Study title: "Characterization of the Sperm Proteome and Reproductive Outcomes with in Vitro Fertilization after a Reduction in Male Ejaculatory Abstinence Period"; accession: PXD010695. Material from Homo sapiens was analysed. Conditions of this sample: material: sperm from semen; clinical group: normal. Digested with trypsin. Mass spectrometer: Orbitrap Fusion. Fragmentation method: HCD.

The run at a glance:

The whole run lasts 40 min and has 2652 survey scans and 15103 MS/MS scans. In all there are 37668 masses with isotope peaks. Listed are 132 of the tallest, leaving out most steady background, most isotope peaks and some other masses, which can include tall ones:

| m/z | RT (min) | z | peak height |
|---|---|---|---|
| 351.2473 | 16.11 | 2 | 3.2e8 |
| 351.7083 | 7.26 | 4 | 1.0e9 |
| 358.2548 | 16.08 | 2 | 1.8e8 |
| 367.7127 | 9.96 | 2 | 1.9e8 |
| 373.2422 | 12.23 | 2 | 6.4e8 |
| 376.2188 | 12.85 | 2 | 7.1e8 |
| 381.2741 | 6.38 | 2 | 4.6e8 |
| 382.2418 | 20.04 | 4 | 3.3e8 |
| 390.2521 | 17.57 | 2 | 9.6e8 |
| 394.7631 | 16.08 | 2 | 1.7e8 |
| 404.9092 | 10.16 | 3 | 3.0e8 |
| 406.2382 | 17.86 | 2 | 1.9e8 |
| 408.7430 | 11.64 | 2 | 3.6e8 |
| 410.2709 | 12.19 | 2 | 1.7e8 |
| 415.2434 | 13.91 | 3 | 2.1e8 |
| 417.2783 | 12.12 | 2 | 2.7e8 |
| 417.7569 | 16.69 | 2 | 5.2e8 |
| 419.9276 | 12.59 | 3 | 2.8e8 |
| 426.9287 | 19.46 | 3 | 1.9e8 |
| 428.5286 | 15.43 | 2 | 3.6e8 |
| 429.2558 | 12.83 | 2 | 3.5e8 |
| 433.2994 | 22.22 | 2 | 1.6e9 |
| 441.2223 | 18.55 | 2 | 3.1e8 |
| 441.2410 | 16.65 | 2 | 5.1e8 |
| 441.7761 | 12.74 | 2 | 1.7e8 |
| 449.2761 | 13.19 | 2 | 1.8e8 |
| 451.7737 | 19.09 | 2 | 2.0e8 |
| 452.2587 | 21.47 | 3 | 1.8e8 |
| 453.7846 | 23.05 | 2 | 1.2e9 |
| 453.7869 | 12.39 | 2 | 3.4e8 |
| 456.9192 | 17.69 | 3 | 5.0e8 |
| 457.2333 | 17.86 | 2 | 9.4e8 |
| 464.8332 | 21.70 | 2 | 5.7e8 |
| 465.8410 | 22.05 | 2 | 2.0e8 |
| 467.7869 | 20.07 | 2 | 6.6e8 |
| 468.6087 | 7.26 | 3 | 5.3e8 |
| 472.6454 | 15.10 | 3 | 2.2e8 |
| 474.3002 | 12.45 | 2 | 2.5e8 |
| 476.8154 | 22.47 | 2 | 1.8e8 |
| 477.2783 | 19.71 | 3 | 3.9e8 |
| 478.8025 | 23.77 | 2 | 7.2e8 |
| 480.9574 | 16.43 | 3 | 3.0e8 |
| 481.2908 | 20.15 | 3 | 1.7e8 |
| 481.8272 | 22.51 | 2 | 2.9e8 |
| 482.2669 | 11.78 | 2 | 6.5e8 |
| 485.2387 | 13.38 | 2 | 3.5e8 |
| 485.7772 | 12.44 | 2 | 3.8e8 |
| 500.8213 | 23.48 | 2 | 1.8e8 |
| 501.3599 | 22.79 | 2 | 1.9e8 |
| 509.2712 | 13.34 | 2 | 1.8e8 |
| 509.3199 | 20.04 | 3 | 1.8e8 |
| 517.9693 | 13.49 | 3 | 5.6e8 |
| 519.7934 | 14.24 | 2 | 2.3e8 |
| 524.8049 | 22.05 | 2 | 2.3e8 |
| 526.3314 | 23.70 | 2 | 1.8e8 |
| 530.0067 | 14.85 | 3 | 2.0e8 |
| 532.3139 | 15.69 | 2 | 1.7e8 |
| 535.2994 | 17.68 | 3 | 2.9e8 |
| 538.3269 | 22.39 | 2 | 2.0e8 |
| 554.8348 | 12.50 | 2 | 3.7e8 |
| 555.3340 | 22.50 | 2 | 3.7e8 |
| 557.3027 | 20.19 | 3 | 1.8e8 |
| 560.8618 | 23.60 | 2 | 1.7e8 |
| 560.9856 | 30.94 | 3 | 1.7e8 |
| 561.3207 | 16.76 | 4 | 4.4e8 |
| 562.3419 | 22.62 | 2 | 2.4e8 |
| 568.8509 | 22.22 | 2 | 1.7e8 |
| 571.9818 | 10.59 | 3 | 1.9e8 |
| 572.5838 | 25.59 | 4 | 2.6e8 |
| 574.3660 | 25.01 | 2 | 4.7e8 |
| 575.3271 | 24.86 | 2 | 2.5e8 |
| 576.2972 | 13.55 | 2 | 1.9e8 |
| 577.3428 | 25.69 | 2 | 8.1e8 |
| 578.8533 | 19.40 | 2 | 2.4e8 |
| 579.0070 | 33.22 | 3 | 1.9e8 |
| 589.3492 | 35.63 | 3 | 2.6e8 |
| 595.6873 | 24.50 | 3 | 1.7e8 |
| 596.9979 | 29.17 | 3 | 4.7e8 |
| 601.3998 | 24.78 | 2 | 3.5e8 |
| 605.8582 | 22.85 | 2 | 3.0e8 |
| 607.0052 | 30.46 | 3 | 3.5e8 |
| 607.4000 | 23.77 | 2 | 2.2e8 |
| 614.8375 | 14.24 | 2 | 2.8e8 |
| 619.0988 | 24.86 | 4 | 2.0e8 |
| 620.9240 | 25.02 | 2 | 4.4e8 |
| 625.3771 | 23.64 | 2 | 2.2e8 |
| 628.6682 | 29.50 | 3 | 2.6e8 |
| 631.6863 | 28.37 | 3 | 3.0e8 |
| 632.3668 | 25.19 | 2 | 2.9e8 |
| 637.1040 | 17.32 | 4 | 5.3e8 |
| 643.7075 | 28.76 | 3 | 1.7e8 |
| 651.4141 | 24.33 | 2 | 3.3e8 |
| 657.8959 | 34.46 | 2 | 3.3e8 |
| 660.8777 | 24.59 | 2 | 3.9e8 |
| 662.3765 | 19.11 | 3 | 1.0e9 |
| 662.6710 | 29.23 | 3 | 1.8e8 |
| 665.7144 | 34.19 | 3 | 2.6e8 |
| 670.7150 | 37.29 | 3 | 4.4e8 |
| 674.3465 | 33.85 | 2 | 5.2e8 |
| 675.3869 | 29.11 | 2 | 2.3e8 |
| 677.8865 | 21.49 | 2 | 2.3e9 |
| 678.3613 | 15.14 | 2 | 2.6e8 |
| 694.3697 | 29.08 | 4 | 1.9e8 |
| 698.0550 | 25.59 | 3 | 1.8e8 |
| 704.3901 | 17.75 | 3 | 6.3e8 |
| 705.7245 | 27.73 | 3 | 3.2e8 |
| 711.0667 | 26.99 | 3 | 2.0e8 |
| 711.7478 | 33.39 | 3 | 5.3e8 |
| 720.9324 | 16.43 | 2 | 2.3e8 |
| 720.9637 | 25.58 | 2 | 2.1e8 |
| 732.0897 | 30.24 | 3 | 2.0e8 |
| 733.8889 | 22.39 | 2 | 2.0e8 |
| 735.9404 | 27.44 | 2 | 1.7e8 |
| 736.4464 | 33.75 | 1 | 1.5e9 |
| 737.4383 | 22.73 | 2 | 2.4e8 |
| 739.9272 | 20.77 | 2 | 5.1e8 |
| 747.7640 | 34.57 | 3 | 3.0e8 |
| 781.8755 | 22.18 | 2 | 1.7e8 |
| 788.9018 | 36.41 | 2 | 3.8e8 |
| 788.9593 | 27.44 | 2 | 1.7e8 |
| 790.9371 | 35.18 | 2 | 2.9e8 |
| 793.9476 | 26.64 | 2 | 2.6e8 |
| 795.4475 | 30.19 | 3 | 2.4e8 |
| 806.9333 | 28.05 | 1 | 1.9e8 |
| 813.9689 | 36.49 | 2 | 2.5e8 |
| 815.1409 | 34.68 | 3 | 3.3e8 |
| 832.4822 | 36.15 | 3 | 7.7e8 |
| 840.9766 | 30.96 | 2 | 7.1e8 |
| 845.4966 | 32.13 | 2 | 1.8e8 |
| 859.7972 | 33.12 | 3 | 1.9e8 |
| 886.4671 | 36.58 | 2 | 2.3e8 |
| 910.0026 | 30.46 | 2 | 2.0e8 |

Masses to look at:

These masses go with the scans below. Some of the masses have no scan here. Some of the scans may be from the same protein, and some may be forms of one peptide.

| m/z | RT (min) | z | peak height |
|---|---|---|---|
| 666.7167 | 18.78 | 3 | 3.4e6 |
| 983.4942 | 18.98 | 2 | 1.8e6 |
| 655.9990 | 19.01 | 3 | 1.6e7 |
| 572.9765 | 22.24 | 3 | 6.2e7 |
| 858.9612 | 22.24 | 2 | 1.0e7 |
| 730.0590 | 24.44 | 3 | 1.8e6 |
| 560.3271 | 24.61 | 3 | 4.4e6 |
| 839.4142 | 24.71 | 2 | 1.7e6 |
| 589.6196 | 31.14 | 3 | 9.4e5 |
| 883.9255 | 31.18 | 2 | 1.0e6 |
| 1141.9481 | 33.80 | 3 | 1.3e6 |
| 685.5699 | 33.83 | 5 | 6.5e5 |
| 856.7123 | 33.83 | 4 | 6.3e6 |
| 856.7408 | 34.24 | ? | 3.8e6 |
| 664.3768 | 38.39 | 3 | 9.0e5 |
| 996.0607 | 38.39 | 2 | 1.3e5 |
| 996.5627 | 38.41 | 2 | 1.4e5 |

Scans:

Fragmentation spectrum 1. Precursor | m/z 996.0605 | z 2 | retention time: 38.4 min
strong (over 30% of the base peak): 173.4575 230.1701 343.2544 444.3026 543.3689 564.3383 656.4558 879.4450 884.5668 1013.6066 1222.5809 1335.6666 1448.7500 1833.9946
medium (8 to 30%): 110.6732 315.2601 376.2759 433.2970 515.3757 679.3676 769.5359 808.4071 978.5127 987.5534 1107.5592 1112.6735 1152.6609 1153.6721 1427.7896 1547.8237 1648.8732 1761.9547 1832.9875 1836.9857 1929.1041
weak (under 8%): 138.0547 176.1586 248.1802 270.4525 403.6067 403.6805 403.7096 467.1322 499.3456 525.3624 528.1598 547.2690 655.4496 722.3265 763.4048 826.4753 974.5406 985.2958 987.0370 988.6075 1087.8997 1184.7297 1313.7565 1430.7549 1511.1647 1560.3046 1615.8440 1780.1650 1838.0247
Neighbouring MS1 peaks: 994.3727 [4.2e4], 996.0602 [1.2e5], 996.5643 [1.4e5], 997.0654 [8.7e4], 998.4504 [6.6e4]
First choice: [+229.1629]-ITVLLDEVAEDMGK[+229.1629] - very high, 99%
Protein: Mucosa-associated lymphoid tissue lymphoma translocation protein 1 (MALT1, Q9UDY8)
Annotation:
m/z 230.1701: intact tag
m/z 315.2601: a1
m/z 343.2544: b1
m/z 376.2759: y1
m/z 433.2970: y2
m/z 444.3026: b2
m/z 515.3757: a3
m/z 525.3624: b3-H2O
m/z 543.3689: b3
m/z 564.3383: y3
m/z 656.4558: b4
m/z 679.3676: y4
m/z 769.5359: b5
m/z 808.4071: y5
m/z 879.4450: y6
m/z 884.5668: b6
m/z 978.5127: y7
m/z 987.5534: p-NH3²⁺
m/z 1013.6066: b7
m/z 1107.5592: y8
m/z 1112.6735: b8
m/z 1222.5809: y9
m/z 1335.6666: y10
m/z 1427.7896: b11
m/z 1448.7500: y11
m/z 1547.8237: y12
m/z 1615.8440: b13
m/z 1648.8732: y13

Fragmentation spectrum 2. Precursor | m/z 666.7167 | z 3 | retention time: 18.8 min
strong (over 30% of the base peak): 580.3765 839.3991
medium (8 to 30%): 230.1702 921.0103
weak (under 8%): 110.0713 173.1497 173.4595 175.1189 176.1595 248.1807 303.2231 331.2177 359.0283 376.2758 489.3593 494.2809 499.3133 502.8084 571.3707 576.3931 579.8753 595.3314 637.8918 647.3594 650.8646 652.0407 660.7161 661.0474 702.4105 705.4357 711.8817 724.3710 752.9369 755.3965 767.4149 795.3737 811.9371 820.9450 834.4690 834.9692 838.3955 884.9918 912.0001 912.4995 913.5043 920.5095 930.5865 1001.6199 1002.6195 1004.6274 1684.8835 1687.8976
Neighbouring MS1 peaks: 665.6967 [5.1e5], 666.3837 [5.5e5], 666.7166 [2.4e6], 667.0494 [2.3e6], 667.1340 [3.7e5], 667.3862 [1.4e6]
First choice: [+229.1629]-TYTEDPK[+229.1629]ESIK[+229.1629] - very high, 99%
Protein: Intraflagellar transport protein 140 homolog (IFT140, Q96RY7)
Annotation:
m/z 230.1702: intact tag
m/z 303.2231: a1
m/z 331.2177: b1
m/z 376.2758: y1
m/z 489.3593: y2
m/z 494.2809: b2
m/z 571.3707: y6-H2O²⁺
m/z 576.3931: y3
m/z 580.3765: y6²⁺
m/z 595.3314: b3
m/z 637.8918: y7²⁺
m/z 647.3594: b7²⁺
m/z 660.7161: p-H2O³⁺
m/z 661.0474: p-NH3³⁺
m/z 702.4105: y8²⁺
m/z 705.4357: y4
m/z 711.8817: b8²⁺
m/z 724.3710: b4
m/z 752.9369: y9²⁺
m/z 755.3965: b9²⁺
m/z 811.9371: b10²⁺
m/z 834.4690: y10²⁺
m/z 834.9692: y10²⁺ 13C
m/z 839.3991: b5

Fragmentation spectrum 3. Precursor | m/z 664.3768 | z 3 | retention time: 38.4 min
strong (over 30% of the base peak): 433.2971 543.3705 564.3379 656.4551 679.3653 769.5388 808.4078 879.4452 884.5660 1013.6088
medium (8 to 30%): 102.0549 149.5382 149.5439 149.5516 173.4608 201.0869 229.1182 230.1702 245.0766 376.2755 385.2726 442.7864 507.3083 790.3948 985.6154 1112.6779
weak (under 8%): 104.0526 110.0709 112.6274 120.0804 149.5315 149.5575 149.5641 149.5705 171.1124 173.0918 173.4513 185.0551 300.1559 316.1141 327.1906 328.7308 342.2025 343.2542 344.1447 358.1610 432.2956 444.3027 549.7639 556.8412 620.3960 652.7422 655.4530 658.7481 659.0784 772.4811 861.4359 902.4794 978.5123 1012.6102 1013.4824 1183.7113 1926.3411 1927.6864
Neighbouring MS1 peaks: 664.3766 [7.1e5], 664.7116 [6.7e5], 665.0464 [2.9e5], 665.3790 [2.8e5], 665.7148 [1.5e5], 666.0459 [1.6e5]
The same neutral mass as scan 1, in a different charge state and at about the same time. The peaks in common include scan 1's b8, y1, y2, y3, y4, y5, y6 and y7.
First choice: [+229.1629]-ITVLLDEVAEDMGK[+229.1629] - very high, 99%
Protein: Mucosa-associated lymphoid tissue lymphoma translocation protein 1 (MALT1, Q9UDY8)
Annotation:
m/z 102.0549: imm. E
m/z 104.0526: imm. M
m/z 171.1124: internal-VA
m/z 173.0918: internal-AE-CO
m/z 201.0869: internal-AE
m/z 229.1182: internal-LD
m/z 230.1702: intact tag
m/z 245.0766: internal-DE
m/z 300.1559: internal-EVA
m/z 316.1141: internal-AED
m/z 342.2025: internal-LLD
m/z 343.2542: b1
m/z 344.1447: internal-DEV
m/z 358.1610: internal-LDE
m/z 376.2755: y1
m/z 433.2971: y2
m/z 444.3027: b2
m/z 543.3705: b3
m/z 564.3379: y3
m/z 656.4551: b4
m/z 679.3653: y4
m/z 769.5388: b5
m/z 790.3948: y5-H2O
m/z 808.4078: y5
m/z 861.4359: y6-H2O
m/z 879.4452: y6
m/z 884.5660: b6
m/z 978.5123: y7
m/z 985.6154: a7
m/z 1013.6088: b7
m/z 1112.6779: b8
m/z 1183.7113: b9

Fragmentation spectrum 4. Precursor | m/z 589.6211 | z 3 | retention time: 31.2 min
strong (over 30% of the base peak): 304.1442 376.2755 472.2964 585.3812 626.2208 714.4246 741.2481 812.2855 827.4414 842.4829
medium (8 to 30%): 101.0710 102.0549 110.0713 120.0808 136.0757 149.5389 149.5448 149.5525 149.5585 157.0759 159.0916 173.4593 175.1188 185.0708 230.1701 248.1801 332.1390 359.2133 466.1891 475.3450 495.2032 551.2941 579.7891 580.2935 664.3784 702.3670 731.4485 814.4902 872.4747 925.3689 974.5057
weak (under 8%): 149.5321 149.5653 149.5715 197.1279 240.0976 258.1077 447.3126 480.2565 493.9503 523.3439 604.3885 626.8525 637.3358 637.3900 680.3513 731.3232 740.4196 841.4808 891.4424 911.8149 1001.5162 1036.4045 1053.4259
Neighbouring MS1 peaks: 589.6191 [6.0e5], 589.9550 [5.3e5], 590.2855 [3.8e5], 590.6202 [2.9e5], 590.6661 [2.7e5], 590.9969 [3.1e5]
First choice: [+229.1629]-ELLEQIADC[+57.0215]C[+57.0215]MR - very high, 99%
Protein: Intraflagellar transport protein 140 homolog (IFT140, Q96RY7)
Annotation:
m/z 101.0710: imm. Q
m/z 102.0549: imm. E
m/z 175.1188: y1
m/z 230.1701: intact tag
m/z 240.0976: internal-EQ-H2O
m/z 258.1077: internal-EQ
m/z 359.2133: b1
m/z 466.1891: y3
m/z 472.2964: b2
m/z 585.3812: b3
m/z 626.2208: y4
m/z 714.4246: b4
m/z 741.2481: y5
m/z 812.2855: y6
m/z 814.4902: a5
m/z 842.4829: b5
m/z 925.3689: y7
m/z 1036.4045: y8-NH3
m/z 1053.4259: y8

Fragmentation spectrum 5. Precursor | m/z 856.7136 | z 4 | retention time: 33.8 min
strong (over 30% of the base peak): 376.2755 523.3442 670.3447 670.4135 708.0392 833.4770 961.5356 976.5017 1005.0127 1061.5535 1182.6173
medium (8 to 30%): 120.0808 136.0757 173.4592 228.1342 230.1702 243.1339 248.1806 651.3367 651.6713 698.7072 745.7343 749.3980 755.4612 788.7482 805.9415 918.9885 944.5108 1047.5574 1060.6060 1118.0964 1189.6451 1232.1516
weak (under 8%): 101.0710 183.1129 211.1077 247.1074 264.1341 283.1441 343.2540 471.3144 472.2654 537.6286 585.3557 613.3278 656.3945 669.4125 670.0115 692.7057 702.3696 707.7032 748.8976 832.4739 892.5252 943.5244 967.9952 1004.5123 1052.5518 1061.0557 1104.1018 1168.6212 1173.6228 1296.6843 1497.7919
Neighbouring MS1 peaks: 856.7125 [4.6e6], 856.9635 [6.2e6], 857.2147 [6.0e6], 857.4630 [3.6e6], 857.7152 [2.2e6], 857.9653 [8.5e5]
First choice: TK[+229.1629]IQNAVHC[+57.0215]TDLPEDGLLEVQYFFK[+229.1629] - high, 90%
Protein: Nucleoside diphosphate kinase homolog 7 (NME7, Q9Y5B8)
Annotation:
m/z 101.0710: imm. Q
m/z 120.0808: imm. F
m/z 136.0757: imm. Y
m/z 228.1342: internal-VQ
m/z 230.1702: intact tag
m/z 376.2755: y1
m/z 523.3442: y2
m/z 537.6286: b12³⁺
m/z 651.3367: b15³⁺
m/z 651.6713: b15³⁺ 13C
m/z 670.3447: b16³⁺
m/z 670.4135: y3
m/z 708.0392: b17³⁺
m/z 745.7343: b18³⁺
m/z 749.3980: b11²⁺
m/z 788.7482: b19³⁺
m/z 805.9415: b12²⁺
m/z 833.4770: y4
m/z 918.9885: b14²⁺
m/z 944.5108: y5-NH3
m/z 961.5356: y5
m/z 967.9952: b15-NH3²⁺
m/z 976.5017: b15²⁺
m/z 1005.0127: b16²⁺
m/z 1052.5518: b17-H2O²⁺
m/z 1060.6060: y6
m/z 1061.5535: b17²⁺
m/z 1118.0964: b18²⁺
m/z 1173.6228: b19-H2O²⁺
m/z 1182.6173: b19²⁺
m/z 1189.6451: y7
m/z 1232.1516: b20²⁺
m/z 1497.7919: b11

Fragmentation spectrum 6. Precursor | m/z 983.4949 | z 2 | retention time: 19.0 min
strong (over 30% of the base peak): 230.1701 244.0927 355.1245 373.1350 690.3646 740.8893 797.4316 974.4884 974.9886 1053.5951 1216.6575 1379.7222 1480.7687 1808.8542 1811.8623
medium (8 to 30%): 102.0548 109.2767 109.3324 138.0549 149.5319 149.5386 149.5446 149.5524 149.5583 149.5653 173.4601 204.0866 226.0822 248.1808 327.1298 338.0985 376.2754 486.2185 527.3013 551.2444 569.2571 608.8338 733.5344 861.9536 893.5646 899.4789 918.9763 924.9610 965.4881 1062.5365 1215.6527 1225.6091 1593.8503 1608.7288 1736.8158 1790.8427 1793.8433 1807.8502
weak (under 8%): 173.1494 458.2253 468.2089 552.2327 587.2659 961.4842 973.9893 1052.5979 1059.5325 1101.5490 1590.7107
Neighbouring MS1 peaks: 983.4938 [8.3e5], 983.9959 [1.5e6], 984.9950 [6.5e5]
First choice: ENELTYYC[+57.0215]C[+57.0215]K[+229.1629]K[+229.1629] - very high, 99%
Protein: CD59 glycoprotein (CD59, P13987)
Annotation:
m/z 102.0548: a1
m/z 226.0822: b2-H2O
m/z 230.1701: intact tag
m/z 244.0927: b2
m/z 355.1245: b3-H2O
m/z 373.1350: b3
m/z 376.2754: y1
m/z 458.2253: a4
m/z 468.2089: b4-H2O
m/z 486.2185: b4
m/z 569.2571: b5-H2O
m/z 587.2659: b5
m/z 608.8338: y5²⁺
m/z 690.3646: y6²⁺
m/z 733.5344: y2
m/z 740.8893: y7²⁺
m/z 797.4316: y8²⁺
m/z 861.9536: y9²⁺
m/z 893.5646: y3
m/z 918.9763: y10²⁺
m/z 974.4884: p-H2O²⁺
m/z 974.9886: p-NH3²⁺
m/z 1053.5951: y4
m/z 1216.6575: y5
m/z 1379.7222: y6
m/z 1480.7687: y7
m/z 1590.7107: b10
m/z 1593.8503: y8

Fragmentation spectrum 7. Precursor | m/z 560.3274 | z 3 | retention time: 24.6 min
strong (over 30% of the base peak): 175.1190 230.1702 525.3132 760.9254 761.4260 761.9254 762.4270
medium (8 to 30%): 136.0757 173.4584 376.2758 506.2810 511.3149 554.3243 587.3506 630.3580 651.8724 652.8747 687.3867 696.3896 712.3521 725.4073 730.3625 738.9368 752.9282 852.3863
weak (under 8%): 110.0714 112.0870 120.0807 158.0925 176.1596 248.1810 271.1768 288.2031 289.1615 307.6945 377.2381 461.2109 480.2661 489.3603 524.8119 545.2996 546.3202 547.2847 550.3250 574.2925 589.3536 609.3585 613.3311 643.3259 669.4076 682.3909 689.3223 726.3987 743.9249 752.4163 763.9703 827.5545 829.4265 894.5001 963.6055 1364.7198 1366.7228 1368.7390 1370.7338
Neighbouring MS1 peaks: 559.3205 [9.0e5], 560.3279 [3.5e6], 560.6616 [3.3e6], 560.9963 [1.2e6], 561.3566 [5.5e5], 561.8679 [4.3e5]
First choice: [+229.1629]-FEWK[+229.1629]PASSLR - very high, 99%
Protein: Phosphatidylserine synthase 2 (PTDSS2, Q9BVG9)
Annotation:
m/z 112.0870: imm. R-NH3
m/z 120.0807: imm. F
m/z 158.0925: y1-NH3
m/z 175.1190: y1
m/z 230.1702: intact tag
m/z 271.1768: y2-NH3
m/z 288.2031: y2
m/z 377.2381: b1
m/z 506.2810: b2
m/z 525.3132: b4²⁺
m/z 554.3243: p-H2O³⁺
m/z 587.3506: y8²⁺
m/z 609.3585: b6²⁺
m/z 613.3311: y6-NH3
m/z 630.3580: y6
m/z 651.8724: y9²⁺
m/z 652.8747: b7²⁺
m/z 687.3867: b8-H2O²⁺
m/z 696.3896: b8²⁺
m/z 743.9249: b9-H2O²⁺
m/z 752.9282: b9²⁺

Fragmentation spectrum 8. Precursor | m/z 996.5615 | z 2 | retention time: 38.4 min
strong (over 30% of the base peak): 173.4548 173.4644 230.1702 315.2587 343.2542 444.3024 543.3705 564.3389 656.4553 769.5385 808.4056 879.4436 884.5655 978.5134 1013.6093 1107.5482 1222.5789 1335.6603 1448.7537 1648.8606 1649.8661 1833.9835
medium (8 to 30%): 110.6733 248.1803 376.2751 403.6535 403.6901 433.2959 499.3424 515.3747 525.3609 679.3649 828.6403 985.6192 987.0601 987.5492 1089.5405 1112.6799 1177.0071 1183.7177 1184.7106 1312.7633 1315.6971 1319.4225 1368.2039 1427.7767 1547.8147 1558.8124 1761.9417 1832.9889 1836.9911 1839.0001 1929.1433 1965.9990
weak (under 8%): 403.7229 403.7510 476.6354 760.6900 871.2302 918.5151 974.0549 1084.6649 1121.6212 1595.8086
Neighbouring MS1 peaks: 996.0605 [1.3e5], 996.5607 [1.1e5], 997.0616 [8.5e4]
First choice: [+229.1629]-ITVLLDEVAEDMGK[+229.1629] isolated at M+1 - very high, 99%
Protein: Mucosa-associated lymphoid tissue lymphoma translocation protein 1 (MALT1, Q9UDY8)
Annotation:
m/z 230.1702: intact tag
m/z 315.2587: a1
m/z 343.2542: b1
m/z 376.2751: y1
m/z 433.2959: y2
m/z 444.3024: b2
m/z 515.3747: a3
m/z 525.3609: b3-H2O
m/z 543.3705: b3
m/z 564.3389: y3
m/z 656.4553: b4
m/z 679.3649: y4
m/z 769.5385: b5
m/z 808.4056: y5
m/z 879.4436: y6
m/z 884.5655: b6
m/z 978.5134: y7
m/z 985.6192: a7
m/z 987.0601: p-H2O²⁺
m/z 987.5492: p-NH3²⁺
m/z 1013.6093: b7
m/z 1089.5405: y8-H2O
m/z 1107.5482: y8
m/z 1112.6799: b8
m/z 1183.7177: b9
m/z 1184.7106: b9 13C
m/z 1222.5789: y9
m/z 1312.7633: b10
m/z 1335.6603: y10
m/z 1427.7767: b11
m/z 1448.7537: y11
m/z 1547.8147: y12
m/z 1558.8124: b12
m/z 1648.8606: y13
m/z 1649.8661: y13 13C

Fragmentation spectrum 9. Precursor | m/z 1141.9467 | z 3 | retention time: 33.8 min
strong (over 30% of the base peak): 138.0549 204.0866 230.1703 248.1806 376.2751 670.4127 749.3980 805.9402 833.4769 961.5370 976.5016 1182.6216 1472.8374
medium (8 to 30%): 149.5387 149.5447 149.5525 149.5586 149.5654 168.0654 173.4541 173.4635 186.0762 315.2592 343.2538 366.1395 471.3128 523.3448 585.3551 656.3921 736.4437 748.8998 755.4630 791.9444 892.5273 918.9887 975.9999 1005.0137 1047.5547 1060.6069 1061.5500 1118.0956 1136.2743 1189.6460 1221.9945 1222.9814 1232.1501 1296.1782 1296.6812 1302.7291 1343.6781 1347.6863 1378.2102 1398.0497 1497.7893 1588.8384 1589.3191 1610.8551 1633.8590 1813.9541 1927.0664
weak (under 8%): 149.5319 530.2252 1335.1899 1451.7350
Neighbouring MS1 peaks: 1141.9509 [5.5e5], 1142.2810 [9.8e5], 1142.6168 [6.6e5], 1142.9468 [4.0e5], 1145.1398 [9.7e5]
The same neutral mass as scan 5, in a different charge state and at about the same time. Shared peaks include scan 5's b20²⁺, y1, y2, y3, y4, y5, y6 and y7.
First choice: TK[+229.1629]IQNAVHC[+57.0215]TDLPEDGLLEVQYFFK[+229.1629] - high, 90%
Protein: Nucleoside diphosphate kinase homolog 7 (NME7, Q9Y5B8)
Annotation:
m/z 230.1703: intact tag
m/z 376.2751: y1
m/z 523.3448: y2
m/z 670.4127: y3
m/z 749.3980: b11²⁺
m/z 805.9402: b12²⁺
m/z 833.4769: y4
m/z 918.9887: b14²⁺
m/z 961.5370: y5
m/z 976.5016: b15²⁺
m/z 1005.0137: b16²⁺
m/z 1060.6069: y6
m/z 1061.5500: b17²⁺
m/z 1118.0956: b18²⁺
m/z 1136.2743: p-NH3³⁺
m/z 1182.6216: b19²⁺
m/z 1189.6460: y7
m/z 1232.1501: b20²⁺
m/z 1296.1782: b21²⁺
m/z 1296.6812: y20-H2O²⁺
m/z 1302.7291: y8
m/z 1472.8374: y10
m/z 1497.7893: b11
m/z 1610.8551: b12
m/z 1813.9541: y13
m/z 1927.0664: y14

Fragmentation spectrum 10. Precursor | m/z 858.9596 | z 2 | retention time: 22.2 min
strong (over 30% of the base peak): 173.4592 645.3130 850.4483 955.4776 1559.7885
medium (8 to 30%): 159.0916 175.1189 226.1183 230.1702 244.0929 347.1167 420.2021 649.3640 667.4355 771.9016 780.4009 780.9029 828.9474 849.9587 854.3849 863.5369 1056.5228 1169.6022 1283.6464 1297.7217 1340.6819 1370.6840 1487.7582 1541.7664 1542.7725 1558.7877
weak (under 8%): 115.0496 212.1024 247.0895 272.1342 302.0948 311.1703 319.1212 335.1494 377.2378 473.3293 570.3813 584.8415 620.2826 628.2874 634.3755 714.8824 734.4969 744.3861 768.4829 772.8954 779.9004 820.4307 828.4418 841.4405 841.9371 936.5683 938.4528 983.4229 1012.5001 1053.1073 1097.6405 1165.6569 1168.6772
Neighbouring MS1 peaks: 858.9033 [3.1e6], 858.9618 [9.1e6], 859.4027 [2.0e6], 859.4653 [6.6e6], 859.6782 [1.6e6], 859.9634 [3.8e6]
First choice: [+229.1629]-FK[+229.1629]ESFAEMNR - very high, 99%
Protein: Cytochrome c oxidase subunit 4 isoform 1, mitochondrial (COX4I1, P13073)
Annotation:
m/z 175.1189: y1
m/z 230.1702: intact tag
m/z 272.1342: y2-NH3
m/z 377.2378: b1
m/z 420.2021: y3
m/z 584.8415: b6²⁺
m/z 620.2826: y5
m/z 649.3640: b7²⁺
m/z 714.8824: b8²⁺
m/z 734.4969: b2
m/z 771.9016: b9²⁺
m/z 849.9587: p-H2O²⁺
m/z 850.4483: p-NH3²⁺
m/z 854.3849: y7
m/z 863.5369: b3
m/z 983.4229: y8
m/z 1097.6405: b5
m/z 1168.6772: b6
m/z 1297.7217: b7
m/z 1340.6819: y9

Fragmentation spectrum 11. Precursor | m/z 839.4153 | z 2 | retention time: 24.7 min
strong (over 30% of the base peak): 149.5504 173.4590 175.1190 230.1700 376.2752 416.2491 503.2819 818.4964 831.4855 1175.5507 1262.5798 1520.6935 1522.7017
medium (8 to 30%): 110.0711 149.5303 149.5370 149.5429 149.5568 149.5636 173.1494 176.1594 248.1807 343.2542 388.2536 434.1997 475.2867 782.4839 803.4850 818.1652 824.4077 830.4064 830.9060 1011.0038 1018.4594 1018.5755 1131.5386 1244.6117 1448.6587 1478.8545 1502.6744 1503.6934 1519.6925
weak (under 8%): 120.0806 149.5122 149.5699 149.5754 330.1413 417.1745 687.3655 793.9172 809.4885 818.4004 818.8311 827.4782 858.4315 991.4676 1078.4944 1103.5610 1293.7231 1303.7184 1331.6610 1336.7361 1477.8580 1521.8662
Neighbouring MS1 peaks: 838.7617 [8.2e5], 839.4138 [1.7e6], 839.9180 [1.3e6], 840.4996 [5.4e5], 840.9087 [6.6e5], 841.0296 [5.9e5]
First choice: [+229.1629]-WSPSGNC[+57.0215]LLSGDR - very high, 99%
Protein: Intraflagellar transport protein 140 homolog (IFT140, Q96RY7)
Annotation:
m/z 175.1190: y1
m/z 230.1700: intact tag
m/z 330.1413: y3-NH3
m/z 388.2536: a1
m/z 416.2491: b1
m/z 417.1745: y4-NH3
m/z 434.1997: y4
m/z 475.2867: a2
m/z 503.2819: b2
m/z 687.3655: b4
m/z 830.4064: p-H2O²⁺
m/z 830.9060: p-NH3²⁺
m/z 858.4315: b6
m/z 991.4676: y9
m/z 1018.4594: b7
m/z 1078.4944: y10
m/z 1131.5386: b8
m/z 1175.5507: y11
m/z 1262.5798: y12
m/z 1331.6610: b10

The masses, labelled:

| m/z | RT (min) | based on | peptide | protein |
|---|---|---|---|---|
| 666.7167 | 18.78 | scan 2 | [+229.1629]-TYTEDPK[+229.1629]ESIK[+229.1629] | IFT140 |
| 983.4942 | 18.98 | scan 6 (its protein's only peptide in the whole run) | ENELTYYC[+57.0215]C[+57.0215]K[+229.1629]K[+229.1629] | CD59 (rests on one peptide) |
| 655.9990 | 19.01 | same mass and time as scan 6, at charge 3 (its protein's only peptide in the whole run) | ENELTYYC[+57.0215]C[+57.0215]K[+229.1629]K[+229.1629] | CD59 (rests on one peptide) |
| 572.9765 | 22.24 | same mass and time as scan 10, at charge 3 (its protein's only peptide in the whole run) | [+229.1629]-FK[+229.1629]ESFAEMNR | COX4I1 (rests on one peptide) |
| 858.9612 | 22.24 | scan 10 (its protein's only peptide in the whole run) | [+229.1629]-FK[+229.1629]ESFAEMNR | COX4I1 (rests on one peptide) |
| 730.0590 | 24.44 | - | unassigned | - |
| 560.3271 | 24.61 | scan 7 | [+229.1629]-FEWK[+229.1629]PASSLR | PTDSS2 |
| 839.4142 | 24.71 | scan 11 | [+229.1629]-WSPSGNC[+57.0215]LLSGDR | IFT140 |
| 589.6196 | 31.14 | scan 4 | [+229.1629]-ELLEQIADC[+57.0215]C[+57.0215]MR | IFT140 |
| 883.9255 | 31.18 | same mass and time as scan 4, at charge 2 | [+229.1629]-ELLEQIADC[+57.0215]C[+57.0215]MR | IFT140 |
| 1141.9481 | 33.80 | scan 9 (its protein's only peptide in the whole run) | TK[+229.1629]IQNAVHC[+57.0215]TDLPEDGLLEVQYFFK[+229.1629] | NME7 (rests on one peptide) |
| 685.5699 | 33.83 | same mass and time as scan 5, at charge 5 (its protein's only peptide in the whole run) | TK[+229.1629]IQNAVHC[+57.0215]TDLPEDGLLEVQYFFK[+229.1629] | NME7 (rests on one peptide) |
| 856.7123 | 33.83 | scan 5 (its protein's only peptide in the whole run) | TK[+229.1629]IQNAVHC[+57.0215]TDLPEDGLLEVQYFFK[+229.1629] | NME7 (rests on one peptide) |
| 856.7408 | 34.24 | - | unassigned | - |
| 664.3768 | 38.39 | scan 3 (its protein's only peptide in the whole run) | [+229.1629]-ITVLLDEVAEDMGK[+229.1629] | MALT1 (rests on one peptide) |
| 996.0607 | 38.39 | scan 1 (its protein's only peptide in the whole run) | [+229.1629]-ITVLLDEVAEDMGK[+229.1629] | MALT1 (rests on one peptide) |
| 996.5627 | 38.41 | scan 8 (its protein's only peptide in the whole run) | [+229.1629]-ITVLLDEVAEDMGK[+229.1629] isolated at M+1 | MALT1 (rests on one peptide) |

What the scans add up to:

- Scans 2, 4 and 11: 3 peptides of Intraflagellar transport protein 140 homolog (IFT140, Q96RY7). These scans cover residues 111-123, 1190-1201 and 1348-1358 of its 1462 residues.